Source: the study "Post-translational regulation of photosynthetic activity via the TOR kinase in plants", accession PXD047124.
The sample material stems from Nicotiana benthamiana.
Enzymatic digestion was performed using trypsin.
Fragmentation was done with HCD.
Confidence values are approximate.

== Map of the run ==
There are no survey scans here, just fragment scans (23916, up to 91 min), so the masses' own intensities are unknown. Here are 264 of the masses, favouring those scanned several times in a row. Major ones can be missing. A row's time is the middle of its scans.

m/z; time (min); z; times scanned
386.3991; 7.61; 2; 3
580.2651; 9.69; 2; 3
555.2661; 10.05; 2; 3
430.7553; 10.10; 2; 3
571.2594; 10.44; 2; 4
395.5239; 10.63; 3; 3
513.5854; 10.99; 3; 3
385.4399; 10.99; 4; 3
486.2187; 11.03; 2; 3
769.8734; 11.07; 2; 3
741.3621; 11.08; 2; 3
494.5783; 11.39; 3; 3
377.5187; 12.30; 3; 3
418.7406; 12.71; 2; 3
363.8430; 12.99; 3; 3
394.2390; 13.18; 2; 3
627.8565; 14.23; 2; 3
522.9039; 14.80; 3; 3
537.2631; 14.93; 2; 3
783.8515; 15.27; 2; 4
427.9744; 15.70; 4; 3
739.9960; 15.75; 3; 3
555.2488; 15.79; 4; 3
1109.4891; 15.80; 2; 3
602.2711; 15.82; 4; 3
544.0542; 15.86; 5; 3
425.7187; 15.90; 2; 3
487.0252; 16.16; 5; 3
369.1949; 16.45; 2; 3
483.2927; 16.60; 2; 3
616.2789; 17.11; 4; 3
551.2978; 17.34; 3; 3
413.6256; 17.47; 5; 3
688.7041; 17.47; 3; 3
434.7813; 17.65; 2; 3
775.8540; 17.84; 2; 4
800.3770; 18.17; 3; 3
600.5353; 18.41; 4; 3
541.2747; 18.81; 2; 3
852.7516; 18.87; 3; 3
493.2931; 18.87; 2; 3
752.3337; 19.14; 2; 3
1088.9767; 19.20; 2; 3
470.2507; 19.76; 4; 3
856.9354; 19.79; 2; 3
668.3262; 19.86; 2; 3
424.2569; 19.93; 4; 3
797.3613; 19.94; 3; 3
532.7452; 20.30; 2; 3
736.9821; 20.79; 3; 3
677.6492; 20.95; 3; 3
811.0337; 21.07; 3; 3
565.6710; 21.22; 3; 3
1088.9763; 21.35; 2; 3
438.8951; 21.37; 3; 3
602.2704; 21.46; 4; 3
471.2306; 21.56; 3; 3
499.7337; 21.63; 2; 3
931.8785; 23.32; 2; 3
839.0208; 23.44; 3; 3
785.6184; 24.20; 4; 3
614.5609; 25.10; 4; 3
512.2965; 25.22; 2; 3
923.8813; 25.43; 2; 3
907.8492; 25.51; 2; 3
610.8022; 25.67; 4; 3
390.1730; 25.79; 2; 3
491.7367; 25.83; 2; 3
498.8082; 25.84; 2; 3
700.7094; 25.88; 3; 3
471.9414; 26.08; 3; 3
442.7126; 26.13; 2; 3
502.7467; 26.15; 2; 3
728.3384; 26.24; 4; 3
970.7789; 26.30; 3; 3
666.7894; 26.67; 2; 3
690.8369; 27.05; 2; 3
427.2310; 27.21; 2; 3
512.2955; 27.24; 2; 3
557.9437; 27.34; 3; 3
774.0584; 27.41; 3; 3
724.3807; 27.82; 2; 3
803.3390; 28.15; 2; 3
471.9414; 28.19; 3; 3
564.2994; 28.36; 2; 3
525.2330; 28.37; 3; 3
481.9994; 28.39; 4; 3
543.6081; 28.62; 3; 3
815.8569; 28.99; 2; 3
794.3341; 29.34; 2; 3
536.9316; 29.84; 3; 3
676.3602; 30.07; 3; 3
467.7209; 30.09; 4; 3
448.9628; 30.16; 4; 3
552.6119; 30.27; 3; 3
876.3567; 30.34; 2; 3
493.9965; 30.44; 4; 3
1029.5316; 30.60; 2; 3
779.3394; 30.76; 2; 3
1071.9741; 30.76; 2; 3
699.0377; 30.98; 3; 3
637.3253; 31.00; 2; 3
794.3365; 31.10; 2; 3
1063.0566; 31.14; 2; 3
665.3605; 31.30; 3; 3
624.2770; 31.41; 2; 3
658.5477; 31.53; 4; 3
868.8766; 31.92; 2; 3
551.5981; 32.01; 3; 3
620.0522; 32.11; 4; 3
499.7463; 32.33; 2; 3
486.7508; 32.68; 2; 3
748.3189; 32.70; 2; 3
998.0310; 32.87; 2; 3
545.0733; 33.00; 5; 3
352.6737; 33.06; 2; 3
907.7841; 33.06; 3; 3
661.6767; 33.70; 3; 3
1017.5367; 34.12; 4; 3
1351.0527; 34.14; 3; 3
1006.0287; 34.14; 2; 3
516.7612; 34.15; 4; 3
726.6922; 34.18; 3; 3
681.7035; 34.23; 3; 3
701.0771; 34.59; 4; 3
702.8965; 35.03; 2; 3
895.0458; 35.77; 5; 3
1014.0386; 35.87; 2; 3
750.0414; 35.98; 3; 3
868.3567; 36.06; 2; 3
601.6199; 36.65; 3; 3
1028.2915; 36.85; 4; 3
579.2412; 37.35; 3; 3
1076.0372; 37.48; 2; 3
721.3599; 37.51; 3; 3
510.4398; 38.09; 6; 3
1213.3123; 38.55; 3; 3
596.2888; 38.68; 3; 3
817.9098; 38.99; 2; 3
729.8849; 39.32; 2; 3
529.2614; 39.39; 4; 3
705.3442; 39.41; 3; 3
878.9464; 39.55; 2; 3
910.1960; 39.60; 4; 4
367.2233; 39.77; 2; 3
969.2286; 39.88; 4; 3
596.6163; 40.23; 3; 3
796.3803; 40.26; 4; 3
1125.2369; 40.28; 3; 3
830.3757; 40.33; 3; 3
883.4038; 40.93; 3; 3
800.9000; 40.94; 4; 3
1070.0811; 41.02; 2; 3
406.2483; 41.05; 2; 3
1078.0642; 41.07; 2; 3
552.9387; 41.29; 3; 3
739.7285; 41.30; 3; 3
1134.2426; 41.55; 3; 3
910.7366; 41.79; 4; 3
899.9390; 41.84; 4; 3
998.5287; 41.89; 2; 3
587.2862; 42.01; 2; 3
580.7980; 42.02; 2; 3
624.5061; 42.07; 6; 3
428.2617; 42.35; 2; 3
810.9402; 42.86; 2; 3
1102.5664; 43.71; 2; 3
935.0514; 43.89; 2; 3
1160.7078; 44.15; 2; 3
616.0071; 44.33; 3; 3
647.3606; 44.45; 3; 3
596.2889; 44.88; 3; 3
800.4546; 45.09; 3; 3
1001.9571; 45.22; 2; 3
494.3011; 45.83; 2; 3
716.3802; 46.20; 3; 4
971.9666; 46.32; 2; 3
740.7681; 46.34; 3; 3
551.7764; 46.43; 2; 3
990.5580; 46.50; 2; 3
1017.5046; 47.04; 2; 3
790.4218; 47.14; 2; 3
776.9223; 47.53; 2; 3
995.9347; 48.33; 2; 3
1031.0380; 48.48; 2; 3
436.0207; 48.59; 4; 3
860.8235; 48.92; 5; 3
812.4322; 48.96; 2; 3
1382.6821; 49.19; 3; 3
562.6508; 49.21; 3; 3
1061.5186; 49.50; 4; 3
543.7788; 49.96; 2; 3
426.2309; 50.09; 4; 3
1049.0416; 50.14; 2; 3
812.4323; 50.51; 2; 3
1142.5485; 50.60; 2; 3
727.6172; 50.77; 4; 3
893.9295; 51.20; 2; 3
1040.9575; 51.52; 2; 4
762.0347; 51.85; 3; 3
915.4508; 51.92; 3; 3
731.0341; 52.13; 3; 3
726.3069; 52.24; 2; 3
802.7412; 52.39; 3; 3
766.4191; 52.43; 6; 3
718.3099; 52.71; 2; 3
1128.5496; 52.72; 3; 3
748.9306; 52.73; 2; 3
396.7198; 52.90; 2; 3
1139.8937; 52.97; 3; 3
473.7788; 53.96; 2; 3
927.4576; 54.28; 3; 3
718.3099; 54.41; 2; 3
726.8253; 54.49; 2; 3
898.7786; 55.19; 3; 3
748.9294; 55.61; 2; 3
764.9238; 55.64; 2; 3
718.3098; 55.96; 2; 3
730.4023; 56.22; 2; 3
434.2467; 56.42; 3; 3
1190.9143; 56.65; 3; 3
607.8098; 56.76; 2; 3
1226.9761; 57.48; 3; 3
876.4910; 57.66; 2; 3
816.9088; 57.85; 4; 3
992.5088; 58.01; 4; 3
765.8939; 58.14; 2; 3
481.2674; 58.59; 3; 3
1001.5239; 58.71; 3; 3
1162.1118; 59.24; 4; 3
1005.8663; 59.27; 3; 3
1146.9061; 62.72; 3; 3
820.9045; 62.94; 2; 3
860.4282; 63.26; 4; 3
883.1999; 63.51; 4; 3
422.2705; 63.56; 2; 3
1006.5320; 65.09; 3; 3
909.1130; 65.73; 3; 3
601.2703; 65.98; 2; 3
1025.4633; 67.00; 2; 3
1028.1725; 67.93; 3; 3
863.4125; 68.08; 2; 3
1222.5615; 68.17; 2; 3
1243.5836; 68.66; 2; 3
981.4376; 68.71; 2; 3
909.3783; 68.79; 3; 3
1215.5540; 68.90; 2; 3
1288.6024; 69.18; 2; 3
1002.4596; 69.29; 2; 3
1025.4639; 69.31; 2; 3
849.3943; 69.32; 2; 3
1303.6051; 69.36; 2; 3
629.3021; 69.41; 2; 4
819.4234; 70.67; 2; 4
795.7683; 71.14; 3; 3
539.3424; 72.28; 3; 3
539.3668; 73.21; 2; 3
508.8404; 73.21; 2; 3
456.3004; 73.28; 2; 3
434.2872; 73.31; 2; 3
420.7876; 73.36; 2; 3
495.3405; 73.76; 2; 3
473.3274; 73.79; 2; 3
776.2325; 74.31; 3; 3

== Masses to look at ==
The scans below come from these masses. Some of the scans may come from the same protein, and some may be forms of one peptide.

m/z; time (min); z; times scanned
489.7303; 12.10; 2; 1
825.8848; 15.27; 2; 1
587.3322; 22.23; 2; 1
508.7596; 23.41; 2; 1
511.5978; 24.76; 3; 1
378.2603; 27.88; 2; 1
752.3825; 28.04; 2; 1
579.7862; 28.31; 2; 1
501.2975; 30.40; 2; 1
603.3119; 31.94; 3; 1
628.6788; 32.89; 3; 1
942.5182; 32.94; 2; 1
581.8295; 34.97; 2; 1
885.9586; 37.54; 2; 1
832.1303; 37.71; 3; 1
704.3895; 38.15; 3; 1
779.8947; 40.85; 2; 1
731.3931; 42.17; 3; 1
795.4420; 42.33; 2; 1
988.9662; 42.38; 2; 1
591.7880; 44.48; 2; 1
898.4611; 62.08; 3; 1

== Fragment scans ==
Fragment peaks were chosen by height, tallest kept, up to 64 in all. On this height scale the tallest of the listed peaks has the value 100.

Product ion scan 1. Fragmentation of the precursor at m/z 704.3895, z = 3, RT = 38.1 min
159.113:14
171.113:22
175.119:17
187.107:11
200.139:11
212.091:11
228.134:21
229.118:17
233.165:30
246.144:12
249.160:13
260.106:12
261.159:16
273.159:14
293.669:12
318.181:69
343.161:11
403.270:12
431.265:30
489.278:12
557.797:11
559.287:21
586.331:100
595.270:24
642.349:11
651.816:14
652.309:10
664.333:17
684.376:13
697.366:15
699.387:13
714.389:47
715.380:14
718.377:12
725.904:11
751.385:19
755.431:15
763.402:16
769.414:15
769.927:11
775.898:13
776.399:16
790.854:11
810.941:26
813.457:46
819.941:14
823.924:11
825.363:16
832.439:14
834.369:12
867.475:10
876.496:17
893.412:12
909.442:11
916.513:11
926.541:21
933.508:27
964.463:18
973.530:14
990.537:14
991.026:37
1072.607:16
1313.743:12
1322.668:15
Candidate peptides:
* GLFIIDKEGVIQHSTINNL | 0.99
Source protein: thioredoxin-dependent peroxiredoxin (R9W4N2, Nicotiana benthamiana)
Marked peaks:
- 171.113: b(2)
- 228.134: y(2)-H2O
- 229.118: y(2)-NH3
- 246.144: y(2)
- 318.181: b(3)
- 343.161: y(3)-NH3
- 403.270: a(4)
- 431.265: b(4)
- 718.377: y(13)-NH3^2
- 725.904: b(13)^2
- 769.414: b(14)^2
- 775.898: y(14)-NH3^2
- 776.399: y(14)-NH3^2 13C
- 810.941: b(15)-H2O^2
- 819.941: b(15)^2
- 832.439: y(15)-NH3^2
- 867.475: b(16)-H2O^2
- 876.496: b(16)^2
- 909.442: y(8)-NH3
- 916.513: b(8)
- 933.508: b(17)^2
- 973.530: b(9)
- 990.537: b(18)^2
- 1072.607: b(10)
- 1313.743: b(12)

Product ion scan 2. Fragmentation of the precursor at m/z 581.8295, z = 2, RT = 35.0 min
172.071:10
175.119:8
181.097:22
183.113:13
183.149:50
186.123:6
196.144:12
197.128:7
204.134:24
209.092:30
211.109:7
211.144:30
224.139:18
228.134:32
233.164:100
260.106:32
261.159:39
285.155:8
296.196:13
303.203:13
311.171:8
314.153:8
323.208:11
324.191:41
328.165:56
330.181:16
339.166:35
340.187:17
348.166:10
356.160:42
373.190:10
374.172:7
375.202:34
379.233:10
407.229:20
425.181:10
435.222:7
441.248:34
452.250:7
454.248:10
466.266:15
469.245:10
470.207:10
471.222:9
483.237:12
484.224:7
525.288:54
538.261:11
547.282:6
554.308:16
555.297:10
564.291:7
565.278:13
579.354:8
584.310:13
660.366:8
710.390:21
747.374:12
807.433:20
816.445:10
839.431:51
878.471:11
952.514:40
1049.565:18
Candidate peptides:
* IPLEMLYVGK | 0.99
Source protein: Uncharacterized protein LOC104218849 (LOC104218849, A0A1U7VZC1, Nicotiana sylvestris)
Marked peaks:
- 183.149: a(2)
- 186.123: y(2)-H2O
- 204.134: y(2)
- 211.144: b(2)
- 303.203: y(3)
- 340.187: internal-PLE
- 374.172: internal-LEM
- 466.266: y(4)
- 525.288: y(9)^2
- 579.354: y(5)
- 584.310: b(5)
- 710.390: y(6)
- 747.374: internal-PLEMLY
- 839.431: y(7)
- 952.514: y(8)
- 1049.565: y(9)

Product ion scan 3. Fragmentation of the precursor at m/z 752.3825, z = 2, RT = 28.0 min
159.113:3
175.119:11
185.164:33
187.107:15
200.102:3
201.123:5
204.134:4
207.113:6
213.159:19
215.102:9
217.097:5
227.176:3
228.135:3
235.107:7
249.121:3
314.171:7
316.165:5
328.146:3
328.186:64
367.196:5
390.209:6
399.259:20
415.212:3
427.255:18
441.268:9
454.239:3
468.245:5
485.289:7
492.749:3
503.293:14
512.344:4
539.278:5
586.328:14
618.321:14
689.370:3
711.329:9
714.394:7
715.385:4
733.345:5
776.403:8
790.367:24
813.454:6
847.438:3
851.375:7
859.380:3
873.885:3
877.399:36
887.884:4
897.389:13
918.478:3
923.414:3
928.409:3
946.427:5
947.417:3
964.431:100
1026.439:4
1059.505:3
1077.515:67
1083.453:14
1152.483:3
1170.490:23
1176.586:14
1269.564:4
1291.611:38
Candidate peptides:
* LVDVLSSGDDLSQR | 0.90
Source protein: a variant or close relative of Auxin transport protein BIG (LOC104234061, A0A1U7X4R9, Nicotiana sylvestris)
Marked peaks:
- 175.119: y(1)
- 185.164: a(2)
- 187.107: internal-VD-CO
- 201.123: internal-LS
- 213.159: b(2)
- 215.102: internal-VD
- 314.171: internal-VDV
- 328.186: b(3)
- 390.209: y(3)
- 399.259: a(4)
- 427.255: b(4)
- 503.293: y(4)
- 618.321: y(5)
- 733.345: y(6)
- 790.367: y(7)
- 877.399: y(8)
- 946.427: y(9)-H2O
- 964.431: y(9)
- 1059.505: y(10)-H2O
- 1077.515: y(10)
- 1176.586: y(11)
- 1291.611: y(12)

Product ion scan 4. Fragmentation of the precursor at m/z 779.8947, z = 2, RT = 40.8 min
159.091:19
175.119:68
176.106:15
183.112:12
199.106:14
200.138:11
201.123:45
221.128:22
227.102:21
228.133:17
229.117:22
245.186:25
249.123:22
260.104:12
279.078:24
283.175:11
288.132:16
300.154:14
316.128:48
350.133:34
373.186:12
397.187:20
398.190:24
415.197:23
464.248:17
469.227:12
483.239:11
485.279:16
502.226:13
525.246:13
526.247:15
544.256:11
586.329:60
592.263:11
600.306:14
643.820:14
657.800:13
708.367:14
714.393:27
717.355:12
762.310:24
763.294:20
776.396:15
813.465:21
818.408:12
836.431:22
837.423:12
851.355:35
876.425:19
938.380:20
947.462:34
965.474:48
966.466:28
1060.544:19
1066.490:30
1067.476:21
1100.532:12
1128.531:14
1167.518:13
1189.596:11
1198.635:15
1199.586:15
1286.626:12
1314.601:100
Candidate peptides:
* FTKSPFQEYADIL | 0.99
Source protein: Small ribosomal subunit protein uS5 (LOC104243561, A0A1U7Y544, Nicotiana sylvestris)
Marked peaks:
- 221.128: a(2)
- 245.186: y(2)
- 249.123: b(2)
- 300.154: internal-ADI
- 350.133: internal-YAD
- 373.186: internal-PFQ
- 464.248: b(4)
- 483.239: b(8)^2
- 502.226: internal-PFQE
- 657.800: b(11)^2
- 708.367: b(6)
- 818.408: b(7)-H2O
- 836.431: b(7)
- 947.462: b(8)-H2O
- 965.474: b(8)
- 1128.531: b(9)
- 1199.586: b(10)
- 1314.601: b(11)

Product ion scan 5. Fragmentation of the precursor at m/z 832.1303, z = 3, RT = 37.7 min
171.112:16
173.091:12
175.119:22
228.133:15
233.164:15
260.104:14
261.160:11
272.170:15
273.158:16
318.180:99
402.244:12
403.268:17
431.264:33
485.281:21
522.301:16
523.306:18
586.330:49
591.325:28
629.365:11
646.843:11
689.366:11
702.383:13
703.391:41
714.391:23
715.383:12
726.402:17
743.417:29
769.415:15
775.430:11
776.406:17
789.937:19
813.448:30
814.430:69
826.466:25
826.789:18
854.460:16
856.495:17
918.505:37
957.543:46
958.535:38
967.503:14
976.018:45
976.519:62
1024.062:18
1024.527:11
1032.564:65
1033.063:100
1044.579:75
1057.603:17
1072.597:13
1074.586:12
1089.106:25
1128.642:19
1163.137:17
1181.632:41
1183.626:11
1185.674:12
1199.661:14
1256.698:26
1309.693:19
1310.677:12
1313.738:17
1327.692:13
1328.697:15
Against scan 1, the neutral mass is about 383.22 Da heavier. Recurring here: that scan's b(2), b(3), b(4), b(10), b(12) and b(14)^2. Moved by the same mass: scan 1's y(2) to 629.365 (y(6) here).
Candidate peptides:
* GLFIIDKEGVIQHSTINNLGIGR | 0.99
Source protein: a variant or close relative of thioredoxin-dependent peroxiredoxin (R9W4N2, Nicotiana benthamiana)
Marked peaks:
- 171.112: b(2)
- 175.119: y(1)
- 228.133: internal-IN
- 233.164: internal-LF-CO
- 261.160: internal-LF
- 318.180: b(3)
- 402.244: y(4)
- 403.268: a(4)
- 431.264: b(4)
- 591.325: y(11)^2
- 629.365: y(6)
- 646.843: y(12)-NH3^2
- 726.402: y(20)^3
- 743.417: y(7)
- 769.415: b(14)^2
- 775.430: y(21)^3
- 789.937: y(15)^2
- 854.460: y(16)^2
- 856.495: y(8)
- 918.505: y(17)^2
- 957.543: y(9)
- 967.503: y(18)-NH3^2
- 976.018: y(18)^2
- 976.519: y(18)^2 13C
- 1024.062: y(19)-NH3^2
- 1032.564: y(19)^2
- 1033.063: y(19)^2 13C
- 1044.579: y(10)
- 1072.597: b(10)
- 1089.106: y(20)^2
- 1181.632: y(11)
- 1185.674: b(11)
- 1309.693: y(12)
- 1313.738: b(12)

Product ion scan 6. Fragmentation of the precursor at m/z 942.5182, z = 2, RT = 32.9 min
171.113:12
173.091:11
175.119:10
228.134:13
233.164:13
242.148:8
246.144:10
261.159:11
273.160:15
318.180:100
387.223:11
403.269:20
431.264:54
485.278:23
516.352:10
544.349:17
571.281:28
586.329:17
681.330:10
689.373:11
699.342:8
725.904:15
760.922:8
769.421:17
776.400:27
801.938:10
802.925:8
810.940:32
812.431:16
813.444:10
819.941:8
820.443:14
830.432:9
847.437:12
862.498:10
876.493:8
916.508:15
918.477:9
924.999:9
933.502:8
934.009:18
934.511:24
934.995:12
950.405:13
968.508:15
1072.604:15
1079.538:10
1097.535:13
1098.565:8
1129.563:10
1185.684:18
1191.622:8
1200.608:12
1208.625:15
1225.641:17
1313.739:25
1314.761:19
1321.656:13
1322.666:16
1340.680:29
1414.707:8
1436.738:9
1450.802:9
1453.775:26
Relative to scan 1, this peptide measures about 227.12 Da lighter. Recurring here: scan 1's b(4), b(8), b(10), b(12), b(13)^2, b(14)^2, b(15)^2 and b(16)^2.
Candidate peptides:
* GLFIIDKEGVIQHSTIN | 0.99
Source protein: thioredoxin-dependent peroxiredoxin (R9W4N2, Nicotiana benthamiana)
Marked peaks:
- 171.113: b(2)
- 228.134: y(2)-H2O
- 233.164: internal-LF-CO
- 242.148: internal-IQ
- 246.144: y(2)
- 261.159: internal-LF
- 318.180: b(3)
- 403.269: a(4)
- 431.264: b(4)
- 516.352: a(5)
- 544.349: b(5)
- 571.281: y(5)
- 681.330: y(6)-H2O
- 699.342: y(6)
- 725.904: b(13)^2
- 769.421: b(14)^2
- 810.940: b(15)-H2O^2
- 812.431: y(7)
- 819.941: b(15)^2
- 820.443: b(15)^2 13C
- 876.493: b(16)^2
- 916.508: b(8)
- 933.502: precursor-H2O^2
- 934.009: precursor-NH3^2
- 934.511: precursor-NH3^2 13C
- 968.508: y(9)
- 1072.604: b(10)
- 1079.538: y(10)-H2O
- 1185.684: b(11)
- 1208.625: y(11)-NH3
- 1225.641: y(11)
- 1313.739: b(12)
- 1322.666: y(12)-H2O
- 1340.680: y(12)
- 1436.738: y(13)-NH3
- 1450.802: b(13)
- 1453.775: y(13)

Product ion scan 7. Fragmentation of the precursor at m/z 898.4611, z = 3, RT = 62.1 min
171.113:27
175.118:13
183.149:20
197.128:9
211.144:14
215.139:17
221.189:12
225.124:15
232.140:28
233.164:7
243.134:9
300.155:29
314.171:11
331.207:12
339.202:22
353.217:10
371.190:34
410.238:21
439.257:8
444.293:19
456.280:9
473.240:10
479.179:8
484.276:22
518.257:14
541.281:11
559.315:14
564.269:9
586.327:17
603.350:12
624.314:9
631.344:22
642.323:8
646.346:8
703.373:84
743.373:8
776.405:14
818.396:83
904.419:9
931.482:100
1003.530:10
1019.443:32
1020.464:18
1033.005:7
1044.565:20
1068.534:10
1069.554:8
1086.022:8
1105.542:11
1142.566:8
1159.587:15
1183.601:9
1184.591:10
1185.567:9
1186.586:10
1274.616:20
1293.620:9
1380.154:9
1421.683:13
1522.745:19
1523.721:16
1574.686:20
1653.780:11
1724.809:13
Candidate peptides:
* GIEALFPIQAMTFDDILDGSDLVGR | 0.90
Source protein: RNA helicase (LOC104218735, A0A1U7VHP2, Nicotiana sylvestris)
Marked peaks:
- 171.113: b(2)
- 175.118: y(1)
- 183.149: internal-PI-CO
- 211.144: internal-PI
- 215.139: internal-IE-CO
- 225.124: internal-IE-H2O
- 232.140: y(2)
- 243.134: internal-IE
- 300.155: b(3)
- 314.171: internal-IEA
- 331.207: y(3)
- 339.202: internal-PIQ
- 371.190: b(4)
- 410.238: internal-PIQA
- 444.293: y(4)
- 456.280: a(5)
- 479.179: internal-TFDD
- 484.276: b(5)
- 541.281: internal-PIQAM
- 559.315: y(5)
- 603.350: a(6)
- 631.344: b(6)
- 642.323: internal-PIQAMT
- 646.346: y(6)
- 703.373: y(7)
- 818.396: y(8)
- 931.482: y(9)
- 1044.565: y(10)
- 1105.542: y(20)^2
- 1142.566: y(11)-NH3
- 1159.587: y(11)
- 1274.616: y(12)
- 1421.683: y(13)
- 1522.745: y(14)
- 1653.780: y(15)
- 1724.809: y(16)

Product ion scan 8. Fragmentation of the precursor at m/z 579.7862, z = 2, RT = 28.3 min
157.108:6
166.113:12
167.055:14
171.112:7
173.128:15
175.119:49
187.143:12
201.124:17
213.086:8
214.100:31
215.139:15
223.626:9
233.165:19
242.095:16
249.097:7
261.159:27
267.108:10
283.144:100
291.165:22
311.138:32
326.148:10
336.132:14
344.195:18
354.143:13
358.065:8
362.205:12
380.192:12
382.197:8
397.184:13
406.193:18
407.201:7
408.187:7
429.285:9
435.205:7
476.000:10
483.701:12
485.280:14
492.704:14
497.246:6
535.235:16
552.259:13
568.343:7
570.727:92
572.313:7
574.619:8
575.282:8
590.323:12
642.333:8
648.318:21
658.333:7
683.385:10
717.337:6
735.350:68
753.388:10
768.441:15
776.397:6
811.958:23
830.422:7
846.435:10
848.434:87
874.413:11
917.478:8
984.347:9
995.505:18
Candidate peptides:
* YFLSLEDGSK | 0.99
Source protein: Auxin transport protein BIG (LOC104234061, A0A1U7X4R9, Nicotiana sylvestris)
Marked peaks:
- 283.144: a(2)
- 291.165: y(3)
- 311.138: b(2)
- 406.193: y(4)
- 535.235: y(5)
- 648.318: y(6)
- 717.337: y(7)-H2O
- 735.350: y(7)
- 753.388: b(6)
- 830.422: y(8)-H2O
- 848.434: y(8)
- 995.505: y(9)

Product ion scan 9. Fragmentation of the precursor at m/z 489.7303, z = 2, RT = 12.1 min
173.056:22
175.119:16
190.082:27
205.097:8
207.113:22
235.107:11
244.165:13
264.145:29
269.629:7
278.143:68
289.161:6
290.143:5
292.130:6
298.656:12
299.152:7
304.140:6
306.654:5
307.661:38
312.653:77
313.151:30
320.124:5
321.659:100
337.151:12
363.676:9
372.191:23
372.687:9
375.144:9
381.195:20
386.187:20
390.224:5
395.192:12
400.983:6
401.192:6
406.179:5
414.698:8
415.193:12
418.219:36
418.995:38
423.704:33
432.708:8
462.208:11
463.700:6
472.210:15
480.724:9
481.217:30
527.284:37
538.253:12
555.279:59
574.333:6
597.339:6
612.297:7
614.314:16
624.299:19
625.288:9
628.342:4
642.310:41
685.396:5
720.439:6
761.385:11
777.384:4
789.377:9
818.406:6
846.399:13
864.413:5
Candidate peptides:
* RFNHSFGN | 0.95
Source protein: 30S ribosomal protein S31, chloroplastic (LOC104229391, A0A1U7X1H6, Nicotiana sylvestris)
Marked peaks:
- 173.056: y(2)-NH3
- 190.082: y(2)
- 205.097: internal-FG
- 207.113: internal-SF-CO
- 235.107: internal-SF
- 269.629: b(4)-NH3^2
- 278.143: b(4)^2
- 292.130: internal-SFG
- 312.653: b(5)-H2O^2
- 320.124: y(3)-NH3
- 321.659: b(5)^2
- 337.151: y(3)
- 386.187: b(6)-H2O^2
- 390.224: a(3)
- 395.192: b(6)^2
- 401.192: b(3)-NH3
- 414.698: b(7)-H2O^2
- 415.193: b(7)-NH3^2
- 418.219: b(3)
- 423.704: b(7)^2
- 480.724: precursor-H2O^2
- 481.217: precursor-NH3^2
- 527.284: a(4)
- 538.253: b(4)-NH3
- 555.279: b(4)
- 614.314: a(5)
- 624.299: b(5)-H2O
- 625.288: b(5)-NH3
- 642.310: b(5)
- 761.385: a(6)
- 789.377: b(6)
- 818.406: a(7)
- 846.399: b(7)

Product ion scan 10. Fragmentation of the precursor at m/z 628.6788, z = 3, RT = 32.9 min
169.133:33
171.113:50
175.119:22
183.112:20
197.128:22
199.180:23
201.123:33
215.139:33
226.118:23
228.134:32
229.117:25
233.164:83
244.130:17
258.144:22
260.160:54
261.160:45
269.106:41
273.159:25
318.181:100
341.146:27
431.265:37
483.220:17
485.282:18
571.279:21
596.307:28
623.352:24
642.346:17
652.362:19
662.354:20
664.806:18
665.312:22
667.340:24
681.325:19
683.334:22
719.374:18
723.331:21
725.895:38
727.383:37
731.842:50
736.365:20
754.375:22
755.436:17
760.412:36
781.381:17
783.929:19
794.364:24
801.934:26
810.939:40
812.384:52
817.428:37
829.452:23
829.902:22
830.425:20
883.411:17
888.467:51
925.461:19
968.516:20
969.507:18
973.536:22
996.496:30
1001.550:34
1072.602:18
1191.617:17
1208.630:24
Same neutral mass as scan 6, in a different charge state and at about the same time. Recurring here: that scan's b(2), b(3), b(4), b(10), y(5) and y(9).
Candidate peptides:
* GLFIIDKEGVIQHSTIN | 0.99
Source protein: thioredoxin-dependent peroxiredoxin (R9W4N2, Nicotiana benthamiana)
Marked peaks:
- 171.113: b(2)
- 228.134: y(2)-H2O
- 229.117: y(2)-NH3
- 318.181: b(3)
- 431.265: b(4)
- 571.279: y(5)
- 681.325: y(6)-H2O
- 727.383: y(13)^2
- 760.412: b(14)-H2O^2
- 783.929: y(14)^2
- 810.939: b(15)-H2O^2
- 968.516: y(9)
- 973.536: b(9)
- 1072.602: b(10)
- 1208.630: y(11)-NH3

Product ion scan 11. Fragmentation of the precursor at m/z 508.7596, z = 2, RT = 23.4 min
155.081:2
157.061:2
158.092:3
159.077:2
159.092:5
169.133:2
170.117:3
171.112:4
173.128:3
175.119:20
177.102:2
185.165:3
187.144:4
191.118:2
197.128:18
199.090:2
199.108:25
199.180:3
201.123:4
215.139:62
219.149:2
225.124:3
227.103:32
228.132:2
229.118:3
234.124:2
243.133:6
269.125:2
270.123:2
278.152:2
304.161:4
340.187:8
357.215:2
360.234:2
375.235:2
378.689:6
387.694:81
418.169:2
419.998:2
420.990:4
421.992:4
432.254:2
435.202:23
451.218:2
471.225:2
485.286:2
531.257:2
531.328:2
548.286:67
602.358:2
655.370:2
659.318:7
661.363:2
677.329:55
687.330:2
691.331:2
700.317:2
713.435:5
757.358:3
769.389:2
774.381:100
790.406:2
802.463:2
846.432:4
Candidate peptides:
* ELPEIMER | 0.99
Source protein: Uncharacterized protein LOC104218849 (LOC104218849, A0A1U7VZC1, Nicotiana sylvestris)
Marked peaks:
- 158.092: y(1)-NH3
- 175.119: y(1)
- 199.108: internal-PE-CO
- 215.139: a(2)
- 225.124: b(2)-H2O
- 227.103: internal-PE
- 243.133: b(2)
- 304.161: y(2)
- 340.187: b(3)
- 378.689: y(6)-H2O^2
- 387.694: y(6)^2
- 435.202: y(3)
- 451.218: b(4)-H2O
- 471.225: internal-PEIM
- 531.257: y(4)-NH3
- 548.286: y(4)
- 659.318: y(5)-H2O
- 677.329: y(5)
- 757.358: y(6)-NH3
- 774.381: y(6)

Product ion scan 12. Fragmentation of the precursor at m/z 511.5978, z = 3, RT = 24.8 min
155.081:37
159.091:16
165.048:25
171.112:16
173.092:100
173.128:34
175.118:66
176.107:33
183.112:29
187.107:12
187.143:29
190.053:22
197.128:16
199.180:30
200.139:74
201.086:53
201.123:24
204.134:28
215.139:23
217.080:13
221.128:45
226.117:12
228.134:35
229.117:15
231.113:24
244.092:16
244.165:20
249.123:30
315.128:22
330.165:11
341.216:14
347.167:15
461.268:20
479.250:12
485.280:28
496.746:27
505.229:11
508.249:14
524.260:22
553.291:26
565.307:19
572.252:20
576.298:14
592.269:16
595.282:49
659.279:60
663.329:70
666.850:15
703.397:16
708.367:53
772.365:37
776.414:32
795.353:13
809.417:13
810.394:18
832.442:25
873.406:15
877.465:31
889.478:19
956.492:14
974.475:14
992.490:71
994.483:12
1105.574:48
Candidate peptides:
* AENLLDTLSDKEGK | 0.99
Source protein: Auxin transport protein BIG (LOC104234061, A0A1U7X4R9, Nicotiana sylvestris)
Marked peaks:
- 173.092: a(2)
- 187.107: y(2)-NH3
- 201.086: b(2)
- 204.134: y(2)
- 315.128: b(3)
- 330.165: internal-LDT
- 341.216: internal-NLL
- 461.268: y(4)
- 496.746: y(9)^2
- 553.291: y(10)^2
- 576.298: y(5)
- 663.329: y(6)
- 666.850: y(12)^2
- 776.414: y(7)
- 877.465: y(8)
- 974.475: y(9)-H2O
- 992.490: y(9)
- 1105.574: y(10)

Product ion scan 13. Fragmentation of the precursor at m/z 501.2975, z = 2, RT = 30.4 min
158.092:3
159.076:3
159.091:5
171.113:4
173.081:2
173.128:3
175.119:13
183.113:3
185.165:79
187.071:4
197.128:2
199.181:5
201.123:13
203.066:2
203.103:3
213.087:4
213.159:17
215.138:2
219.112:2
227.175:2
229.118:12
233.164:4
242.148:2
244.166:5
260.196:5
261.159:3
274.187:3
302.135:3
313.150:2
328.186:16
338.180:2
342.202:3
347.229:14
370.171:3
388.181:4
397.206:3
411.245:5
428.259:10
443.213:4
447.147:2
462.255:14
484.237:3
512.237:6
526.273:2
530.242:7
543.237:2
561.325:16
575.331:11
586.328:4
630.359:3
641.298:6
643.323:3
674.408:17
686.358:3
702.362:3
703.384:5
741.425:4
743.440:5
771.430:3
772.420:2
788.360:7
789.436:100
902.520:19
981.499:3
Candidate peptides:
* VIDIVDSLK | 0.99
Source protein: Auxin transport protein BIG (LOC104234061, A0A1U7X4R9, Nicotiana sylvestris)
Marked peaks:
- 173.128: internal-SL-CO
- 183.113: internal-SL-H2O
- 185.165: a(2)
- 201.123: internal-SL
- 203.066: internal-DS
- 213.159: b(2)
- 229.118: internal-ID
- 260.196: y(2)
- 302.135: internal-VDS
- 328.186: b(3)
- 342.202: internal-IDI
- 347.229: y(3)
- 443.213: internal-DIVD
- 462.255: y(4)
- 561.325: y(5)
- 674.408: y(6)
- 771.430: y(7)-H2O
- 789.436: y(7)
- 902.520: y(8)

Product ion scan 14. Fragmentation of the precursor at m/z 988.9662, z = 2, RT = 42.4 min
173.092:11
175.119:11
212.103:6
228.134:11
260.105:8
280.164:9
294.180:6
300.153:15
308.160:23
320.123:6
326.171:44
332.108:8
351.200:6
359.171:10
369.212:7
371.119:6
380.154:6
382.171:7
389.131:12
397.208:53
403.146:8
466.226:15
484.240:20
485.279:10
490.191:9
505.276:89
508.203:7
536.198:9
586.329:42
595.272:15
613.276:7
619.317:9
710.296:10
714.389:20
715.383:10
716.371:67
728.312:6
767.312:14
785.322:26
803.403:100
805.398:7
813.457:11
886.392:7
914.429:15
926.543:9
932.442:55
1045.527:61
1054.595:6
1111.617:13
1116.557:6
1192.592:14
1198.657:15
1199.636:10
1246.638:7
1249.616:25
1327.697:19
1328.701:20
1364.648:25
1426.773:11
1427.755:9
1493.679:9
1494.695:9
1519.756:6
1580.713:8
Candidate peptides:
* [Gln->pyro-Glu]-QTLASEDGFLESPNPGGFK | 0.99
Source protein: Auxin transport protein BIG (LOC104234061, A0A1U7X4R9, Nicotiana sylvestris)
Marked peaks:
- 212.103: internal-PN
- 294.180: y(2)
- 308.160: b(3)-H2O
- 320.123: internal-DGF
- 326.171: b(3)
- 332.108: internal-SED
- 351.200: y(3)
- 359.171: internal-PGGF
- 369.212: a(4)
- 389.131: internal-SEDG
- 397.208: b(4)
- 403.146: internal-ASED
- 466.226: b(5)-H2O
- 484.240: b(5)
- 505.276: y(5)
- 595.272: b(6)-H2O
- 613.276: b(6)
- 619.317: y(6)
- 710.296: b(7)-H2O
- 716.371: y(7)
- 728.312: b(7)
- 767.312: b(8)-H2O
- 785.322: b(8)
- 803.403: y(8)
- 914.429: y(9)-H2O
- 932.442: y(9)
- 1045.527: y(10)
- 1192.592: y(11)
- 1249.616: y(12)
- 1364.648: y(13)
- 1493.679: y(14)
- 1494.695: y(14) 13C
- 1580.713: y(15)

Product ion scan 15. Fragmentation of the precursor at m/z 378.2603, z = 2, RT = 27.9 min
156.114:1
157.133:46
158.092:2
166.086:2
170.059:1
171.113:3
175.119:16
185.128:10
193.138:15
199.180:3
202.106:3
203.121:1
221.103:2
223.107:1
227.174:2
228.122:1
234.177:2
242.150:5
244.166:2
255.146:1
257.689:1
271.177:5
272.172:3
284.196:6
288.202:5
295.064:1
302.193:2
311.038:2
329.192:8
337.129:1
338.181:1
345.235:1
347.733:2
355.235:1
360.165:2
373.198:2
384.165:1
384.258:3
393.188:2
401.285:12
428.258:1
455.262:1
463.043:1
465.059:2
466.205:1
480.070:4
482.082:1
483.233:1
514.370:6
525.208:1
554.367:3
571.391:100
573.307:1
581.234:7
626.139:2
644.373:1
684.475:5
Candidate peptides:
* ALGLLLR | 0.70
* ALGIILR | 0.25
I/L variants: identical fragment masses.
Source protein: Translational activator GCN1 isoform X1 (LOC104225374, A0A1U7WMG3, Nicotiana sylvestris)
Marked peaks for the leading candidate:
- 157.133: a(2)
- 158.092: y(1)-NH3
- 171.113: internal-LG
- 175.119: y(1)
- 185.128: b(2)
- 199.180: internal-LL-CO
- 227.174: internal-LL
- 242.150: b(3)
- 257.689: y(4)^2
- 271.177: y(2)-NH3
- 284.196: internal-LGL
- 288.202: y(2)
- 355.235: b(4)
- 384.258: y(3)-NH3
- 401.285: y(3)
- 514.370: y(4)
- 554.367: y(5)-NH3
- 571.391: y(5)
- 684.475: y(6)

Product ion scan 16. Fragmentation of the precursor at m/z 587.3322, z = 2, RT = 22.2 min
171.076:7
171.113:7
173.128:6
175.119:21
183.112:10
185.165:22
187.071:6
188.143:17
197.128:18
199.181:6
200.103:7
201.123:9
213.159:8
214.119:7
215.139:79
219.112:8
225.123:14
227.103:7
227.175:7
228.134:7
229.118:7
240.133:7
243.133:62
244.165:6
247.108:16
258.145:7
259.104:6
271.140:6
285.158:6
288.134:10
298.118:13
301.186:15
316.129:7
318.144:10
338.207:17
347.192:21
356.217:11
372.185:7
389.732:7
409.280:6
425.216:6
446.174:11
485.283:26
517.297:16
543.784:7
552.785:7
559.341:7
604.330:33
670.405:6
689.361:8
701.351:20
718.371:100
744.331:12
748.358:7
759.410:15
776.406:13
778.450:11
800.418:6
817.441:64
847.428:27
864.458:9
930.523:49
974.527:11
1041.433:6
Candidate peptides:
* ELLVNSGLAEK as its M+1 isotope | 0.99
Source protein: Pumilio homolog 24 (LOC107780977, A0AC58UVB9, Nicotiana tabacum)
Marked peaks:
- 171.113: internal-GL
- 185.165: internal-LV-CO
- 199.181: internal-LL-CO
- 213.159: internal-LV
- 214.119: internal-VN
- 215.139: a(2)
- 225.123: b(2)-H2O
- 227.175: internal-LL
- 243.133: b(2)
- 258.145: y(2)-H2O
- 259.104: internal-NSG
- 338.207: b(3)-H2O
- 347.192: y(3)
- 356.217: b(3)
- 372.185: internal-NSGL
- 517.297: y(5)
- 604.330: y(6)
- 701.351: y(7)-NH3
- 718.371: y(7)
- 800.418: y(8)-NH3
- 817.441: y(8)
- 930.523: y(9)

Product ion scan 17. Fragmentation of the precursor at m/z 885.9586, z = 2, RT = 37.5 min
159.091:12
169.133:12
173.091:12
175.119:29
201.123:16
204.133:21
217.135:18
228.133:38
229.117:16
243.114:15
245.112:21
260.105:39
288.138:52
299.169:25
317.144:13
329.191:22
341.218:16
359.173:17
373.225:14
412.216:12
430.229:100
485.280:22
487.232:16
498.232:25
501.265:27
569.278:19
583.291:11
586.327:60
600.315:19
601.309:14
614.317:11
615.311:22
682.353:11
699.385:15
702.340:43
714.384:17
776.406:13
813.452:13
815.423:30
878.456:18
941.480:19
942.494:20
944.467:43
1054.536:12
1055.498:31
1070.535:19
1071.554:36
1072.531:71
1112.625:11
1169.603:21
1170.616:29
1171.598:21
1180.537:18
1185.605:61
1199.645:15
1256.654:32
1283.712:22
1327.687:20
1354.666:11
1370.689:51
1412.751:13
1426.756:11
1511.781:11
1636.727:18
Candidate peptides:
* VGMINALQELSNAPEGK | 0.99
Source protein: Translational activator GCN1 isoform X1 (LOC104225374, A0A1U7WMG3, Nicotiana sylvestris)
Marked peaks:
- 201.123: internal-LS
- 204.133: y(2)
- 228.133: internal-IN
- 288.138: b(3)
- 299.169: internal-INA
- 359.173: internal-MIN
- 412.216: y(4)-H2O
- 430.229: y(4)
- 498.232: b(5)-NH3
- 501.265: y(5)
- 569.278: b(6)-NH3
- 615.311: y(6)
- 682.353: b(7)-NH3
- 699.385: b(7)
- 702.340: y(7)
- 815.423: y(8)
- 944.467: y(9)
- 1055.498: y(10)-NH3
- 1072.531: y(10)
- 1185.605: y(11)
- 1256.654: y(12)
- 1370.689: y(13)

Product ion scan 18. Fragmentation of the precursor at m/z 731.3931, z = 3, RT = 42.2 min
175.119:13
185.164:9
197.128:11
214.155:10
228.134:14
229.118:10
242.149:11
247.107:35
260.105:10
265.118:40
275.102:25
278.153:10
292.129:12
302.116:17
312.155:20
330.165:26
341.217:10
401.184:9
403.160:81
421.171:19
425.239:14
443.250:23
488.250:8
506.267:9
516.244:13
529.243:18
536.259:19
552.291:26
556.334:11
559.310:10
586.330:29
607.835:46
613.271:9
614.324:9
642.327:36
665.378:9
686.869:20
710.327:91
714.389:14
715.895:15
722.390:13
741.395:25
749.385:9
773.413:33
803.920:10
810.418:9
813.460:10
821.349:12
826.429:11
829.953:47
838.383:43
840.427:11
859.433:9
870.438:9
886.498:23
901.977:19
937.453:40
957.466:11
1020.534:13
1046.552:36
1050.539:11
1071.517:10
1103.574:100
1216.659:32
Candidate peptides:
* EYQIIDTLIGPSLKDEVMK | 0.90
Source protein: a variant or close relative of Small ribosomal subunit protein uS5 (LOC104243561, A0A1U7Y544, Nicotiana sylvestris)
Marked peaks:
- 265.118: a(2)
- 275.102: b(2)-H2O
- 278.153: y(2)
- 312.155: internal-IDT-H2O
- 330.165: internal-IDT
- 403.160: b(3)-H2O
- 421.171: b(3)
- 443.250: internal-IIDT
- 488.250: y(4)-H2O
- 506.267: y(4)
- 516.244: b(4)-H2O
- 552.291: y(10)^2
- 665.378: y(12)^2
- 715.895: y(13)^2
- 749.385: y(6)
- 773.413: y(14)^2
- 829.953: y(15)^2
- 886.498: y(16)^2
- 1046.552: y(9)
- 1103.574: y(10)
- 1216.659: y(11)

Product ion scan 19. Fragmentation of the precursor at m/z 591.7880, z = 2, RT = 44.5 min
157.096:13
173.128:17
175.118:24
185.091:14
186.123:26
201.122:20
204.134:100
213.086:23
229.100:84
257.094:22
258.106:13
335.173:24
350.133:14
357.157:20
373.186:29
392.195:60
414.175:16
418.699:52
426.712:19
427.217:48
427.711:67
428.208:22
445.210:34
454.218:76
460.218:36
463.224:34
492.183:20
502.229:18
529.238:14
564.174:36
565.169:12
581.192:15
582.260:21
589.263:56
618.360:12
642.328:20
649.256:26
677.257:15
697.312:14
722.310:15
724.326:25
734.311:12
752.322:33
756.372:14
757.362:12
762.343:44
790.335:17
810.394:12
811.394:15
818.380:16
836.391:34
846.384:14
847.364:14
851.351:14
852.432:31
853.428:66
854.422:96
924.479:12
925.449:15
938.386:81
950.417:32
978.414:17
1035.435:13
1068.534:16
Against scan 4, the neutral mass is about 376.21 Da lighter. Shifted by that mass: scan 4's b(7) to 460.218 (b(4) here), b(8) to 589.263 (b(5) here), b(9) to 752.322 (b(6) here), b(11) to 938.386 (b(8) here).
Candidate peptides:
* SPFQEYADIL | 0.70
Source protein: Small ribosomal subunit protein uS5 (LOC104243561, A0A1U7Y544, Nicotiana sylvestris), if the peptide is right
Marked peaks:
- 157.096: a(2)
- 185.091: b(2)
- 460.218: b(4)
- 589.263: b(5)
- 724.326: a(6)
- 734.311: b(6)-H2O
- 752.322: b(6)
- 938.386: b(8)

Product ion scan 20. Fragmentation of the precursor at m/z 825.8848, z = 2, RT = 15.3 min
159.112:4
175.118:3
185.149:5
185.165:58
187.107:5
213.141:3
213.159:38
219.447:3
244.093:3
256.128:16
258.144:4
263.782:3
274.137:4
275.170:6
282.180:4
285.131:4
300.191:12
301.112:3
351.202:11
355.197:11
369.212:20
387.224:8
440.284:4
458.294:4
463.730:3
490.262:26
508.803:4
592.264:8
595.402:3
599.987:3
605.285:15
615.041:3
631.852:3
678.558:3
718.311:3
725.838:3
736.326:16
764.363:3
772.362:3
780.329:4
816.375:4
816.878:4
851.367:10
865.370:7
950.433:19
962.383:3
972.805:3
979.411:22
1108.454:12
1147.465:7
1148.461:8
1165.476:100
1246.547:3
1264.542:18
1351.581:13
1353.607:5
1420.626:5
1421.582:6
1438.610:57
Candidate peptides:
* IVSSVGENEMDSQQK | 0.99
Source protein: Auxin transport protein BIG (LOC104234061, A0A1U7X4R9, Nicotiana sylvestris)
Marked peaks:
- 159.112: internal-VS-CO
- 185.165: a(2)
- 187.107: internal-VS
- 213.159: b(2)
- 244.093: internal-EN
- 256.128: internal-VSS-H2O
- 258.144: y(2)-NH3
- 274.137: internal-VSS
- 275.170: y(2)
- 282.180: b(3)-H2O
- 300.191: b(3)
- 301.112: internal-GEN
- 369.212: b(4)-H2O
- 387.224: b(4)
- 490.262: y(4)
- 605.285: y(5)
- 718.311: y(6)-H2O
- 736.326: y(6)
- 816.878: precursor-H2O^2
- 865.370: y(7)
- 962.383: y(8)-NH3
- 979.411: y(8)
- 1108.454: y(9)
- 1147.465: y(10)-H2O
- 1148.461: y(10)-H2O 13C
- 1165.476: y(10)
- 1264.542: y(11)
- 1351.581: y(12)
- 1421.582: y(13)-NH3
- 1438.610: y(13)

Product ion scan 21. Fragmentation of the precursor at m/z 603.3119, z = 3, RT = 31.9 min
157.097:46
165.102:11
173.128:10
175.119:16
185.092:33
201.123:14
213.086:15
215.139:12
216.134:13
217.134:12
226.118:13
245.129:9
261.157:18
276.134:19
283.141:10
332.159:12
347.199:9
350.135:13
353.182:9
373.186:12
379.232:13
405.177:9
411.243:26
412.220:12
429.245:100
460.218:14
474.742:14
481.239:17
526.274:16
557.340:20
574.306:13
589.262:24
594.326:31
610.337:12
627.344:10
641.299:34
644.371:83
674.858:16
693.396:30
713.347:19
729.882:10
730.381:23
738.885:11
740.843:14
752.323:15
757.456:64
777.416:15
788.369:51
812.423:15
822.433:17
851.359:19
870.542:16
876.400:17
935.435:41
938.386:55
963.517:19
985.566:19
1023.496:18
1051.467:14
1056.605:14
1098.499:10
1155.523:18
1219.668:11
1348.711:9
Candidate peptides:
* SPFQEYADILSKPANK | 0.99
Source protein: Small ribosomal subunit protein uS5 (LOC104243561, A0A1U7Y544, Nicotiana sylvestris)
Marked peaks:
- 157.097: a(2)
- 173.128: internal-LS-CO
- 185.092: b(2)
- 201.123: internal-LS
- 216.134: internal-SK
- 217.134: internal-PF-CO
- 245.129: internal-PF
- 261.157: y(2)
- 276.134: internal-FQ
- 283.141: internal-PAN
- 332.159: b(3)
- 350.135: internal-YAD
- 373.186: internal-PFQ
- 379.232: y(7)^2
- 405.177: internal-FQE
- 412.220: y(4)-NH3
- 429.245: y(4)
- 460.218: b(4)
- 557.340: y(5)
- 589.262: b(5)
- 610.337: y(11)^2
- 627.344: y(6)-NH3
- 644.371: y(6)
- 674.858: y(12)^2
- 729.882: y(13)-H2O^2
- 730.381: y(13)-NH3^2
- 752.323: b(6)
- 757.456: y(7)
- 812.423: y(14)^2
- 870.542: y(8)
- 938.386: b(8)
- 985.566: y(9)
- 1051.467: b(9)
- 1056.605: y(10)
- 1219.668: y(11)
- 1348.711: y(12)

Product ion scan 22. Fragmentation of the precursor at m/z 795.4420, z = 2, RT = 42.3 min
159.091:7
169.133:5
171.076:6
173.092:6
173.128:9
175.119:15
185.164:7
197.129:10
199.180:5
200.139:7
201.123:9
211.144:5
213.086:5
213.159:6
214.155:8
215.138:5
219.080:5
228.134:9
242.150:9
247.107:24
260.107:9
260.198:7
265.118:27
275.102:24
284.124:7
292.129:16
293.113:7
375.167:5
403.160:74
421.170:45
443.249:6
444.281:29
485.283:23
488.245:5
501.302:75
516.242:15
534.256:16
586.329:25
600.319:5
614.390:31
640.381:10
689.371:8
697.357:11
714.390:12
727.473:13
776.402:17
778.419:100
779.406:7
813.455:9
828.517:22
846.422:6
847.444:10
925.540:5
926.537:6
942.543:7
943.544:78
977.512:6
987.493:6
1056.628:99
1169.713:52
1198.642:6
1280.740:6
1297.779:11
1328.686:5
Candidate peptides:
* EYQIIDTLIGPSLK | 0.99
Source protein: a variant or close relative of Small ribosomal subunit protein uS5 (LOC104243561, A0A1U7Y544, Nicotiana sylvestris)
Marked peaks:
- 173.128: internal-SL-CO
- 197.129: internal-TL-H2O
- 201.123: internal-SL
- 214.155: internal-QI-CO
- 215.138: internal-TL
- 242.150: internal-QI
- 260.198: y(2)
- 265.118: a(2)
- 275.102: b(2)-H2O
- 292.129: internal-YQ
- 293.113: b(2)
- 403.160: b(3)-H2O
- 421.170: b(3)
- 443.249: internal-IIDT
- 444.281: y(4)
- 501.302: y(5)
- 516.242: b(4)-H2O
- 534.256: b(4)
- 614.390: y(6)
- 640.381: y(12)-H2O^2
- 727.473: y(7)
- 828.517: y(8)
- 925.540: y(9)-H2O
- 926.537: y(9)-H2O 13C
- 943.544: y(9)
- 1056.628: y(10)
- 1169.713: y(11)
- 1280.740: y(12)-NH3
- 1297.779: y(12)

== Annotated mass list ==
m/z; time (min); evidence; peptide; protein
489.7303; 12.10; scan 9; RFNHSFGN; 30S ribosomal protein S31, chloroplastic (A0A1U7X1H6)
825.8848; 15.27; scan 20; IVSSVGENEMDSQQK; Auxin transport protein BIG (A0A1U7X4R9)
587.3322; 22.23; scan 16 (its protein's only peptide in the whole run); ELLVNSGLAEK as its M+1 isotope; Pumilio homolog 24 (A0AC58UVB9) (rests on one peptide)
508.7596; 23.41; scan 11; ELPEIMER; Uncharacterized protein LOC104218849 (A0A1U7VZC1)
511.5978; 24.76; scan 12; AENLLDTLSDKEGK; Auxin transport protein BIG (A0A1U7X4R9)
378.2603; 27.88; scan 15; ALGLLLR (I or L uncertain); Translational activator GCN1 isoform X1 (A0A1U7WMG3)
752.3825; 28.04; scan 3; LVDVLSSGDDLSQR; a variant or close relative of Auxin transport protein BIG (A0A1U7X4R9)
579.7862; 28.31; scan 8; YFLSLEDGSK; Auxin transport protein BIG (A0A1U7X4R9)
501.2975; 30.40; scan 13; VIDIVDSLK; Auxin transport protein BIG (A0A1U7X4R9)
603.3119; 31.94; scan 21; SPFQEYADILSKPANK; Small ribosomal subunit protein uS5 (A0A1U7Y544)
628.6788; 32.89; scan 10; GLFIIDKEGVIQHSTIN; thioredoxin-dependent peroxiredoxin (R9W4N2)
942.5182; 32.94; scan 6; GLFIIDKEGVIQHSTIN; thioredoxin-dependent peroxiredoxin (R9W4N2)
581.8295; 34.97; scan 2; IPLEMLYVGK; Uncharacterized protein LOC104218849 (A0A1U7VZC1)
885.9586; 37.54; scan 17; VGMINALQELSNAPEGK; Translational activator GCN1 isoform X1 (A0A1U7WMG3)
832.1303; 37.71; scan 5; GLFIIDKEGVIQHSTINNLGIGR; a variant or close relative of thioredoxin-dependent peroxiredoxin (R9W4N2)
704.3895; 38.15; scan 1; GLFIIDKEGVIQHSTINNL; thioredoxin-dependent peroxiredoxin (R9W4N2)
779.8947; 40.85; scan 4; FTKSPFQEYADIL; Small ribosomal subunit protein uS5 (A0A1U7Y544)
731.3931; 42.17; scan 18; EYQIIDTLIGPSLKDEVMK; a variant or close relative of Small ribosomal subunit protein uS5 (A0A1U7Y544)
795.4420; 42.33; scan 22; EYQIIDTLIGPSLK; a variant or close relative of Small ribosomal subunit protein uS5 (A0A1U7Y544)
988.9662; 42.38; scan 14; [Gln->pyro-Glu]-QTLASEDGFLESPNPGGFK; Auxin transport protein BIG (A0A1U7X4R9)
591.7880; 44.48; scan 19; SPFQEYADIL (uncertain); Small ribosomal subunit protein uS5 (A0A1U7Y544), if the peptide is right
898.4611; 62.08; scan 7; GIEALFPIQAMTFDDILDGSDLVGR; RNA helicase (A0A1U7VHP2)

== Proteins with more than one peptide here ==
- Scans 1, 5, 6 and 10: 3 peptides of thioredoxin-dependent peroxiredoxin (R9W4N2, Nicotiana benthamiana) or of its close relatives.
- Scans 2 and 11: 2 peptides of Uncharacterized protein LOC104218849 (LOC104218849, A0A1U7VZC1, Nicotiana sylvestris). These scans cover residues 251-258 and 621-630 of its 793 residues.
- Scans 3, 8, 12, 13, 14 and 20: 6 peptides of Auxin transport protein BIG (LOC104234061, A0A1U7X4R9, Nicotiana sylvestris) or of its close relatives.
- Scans 4, 18, 21 and 22: 4 peptides of Small ribosomal subunit protein uS5 (LOC104243561, A0A1U7Y544, Nicotiana sylvestris) or of its close relatives. Scan 19 may belong here too.
- Scans 15 and 17: 2 peptides of Translational activator GCN1 isoform X1 (LOC104225374, A0A1U7WMG3, Nicotiana sylvestris). These scans cover residues 348-364 and 2510-2516 of its 2648 residues.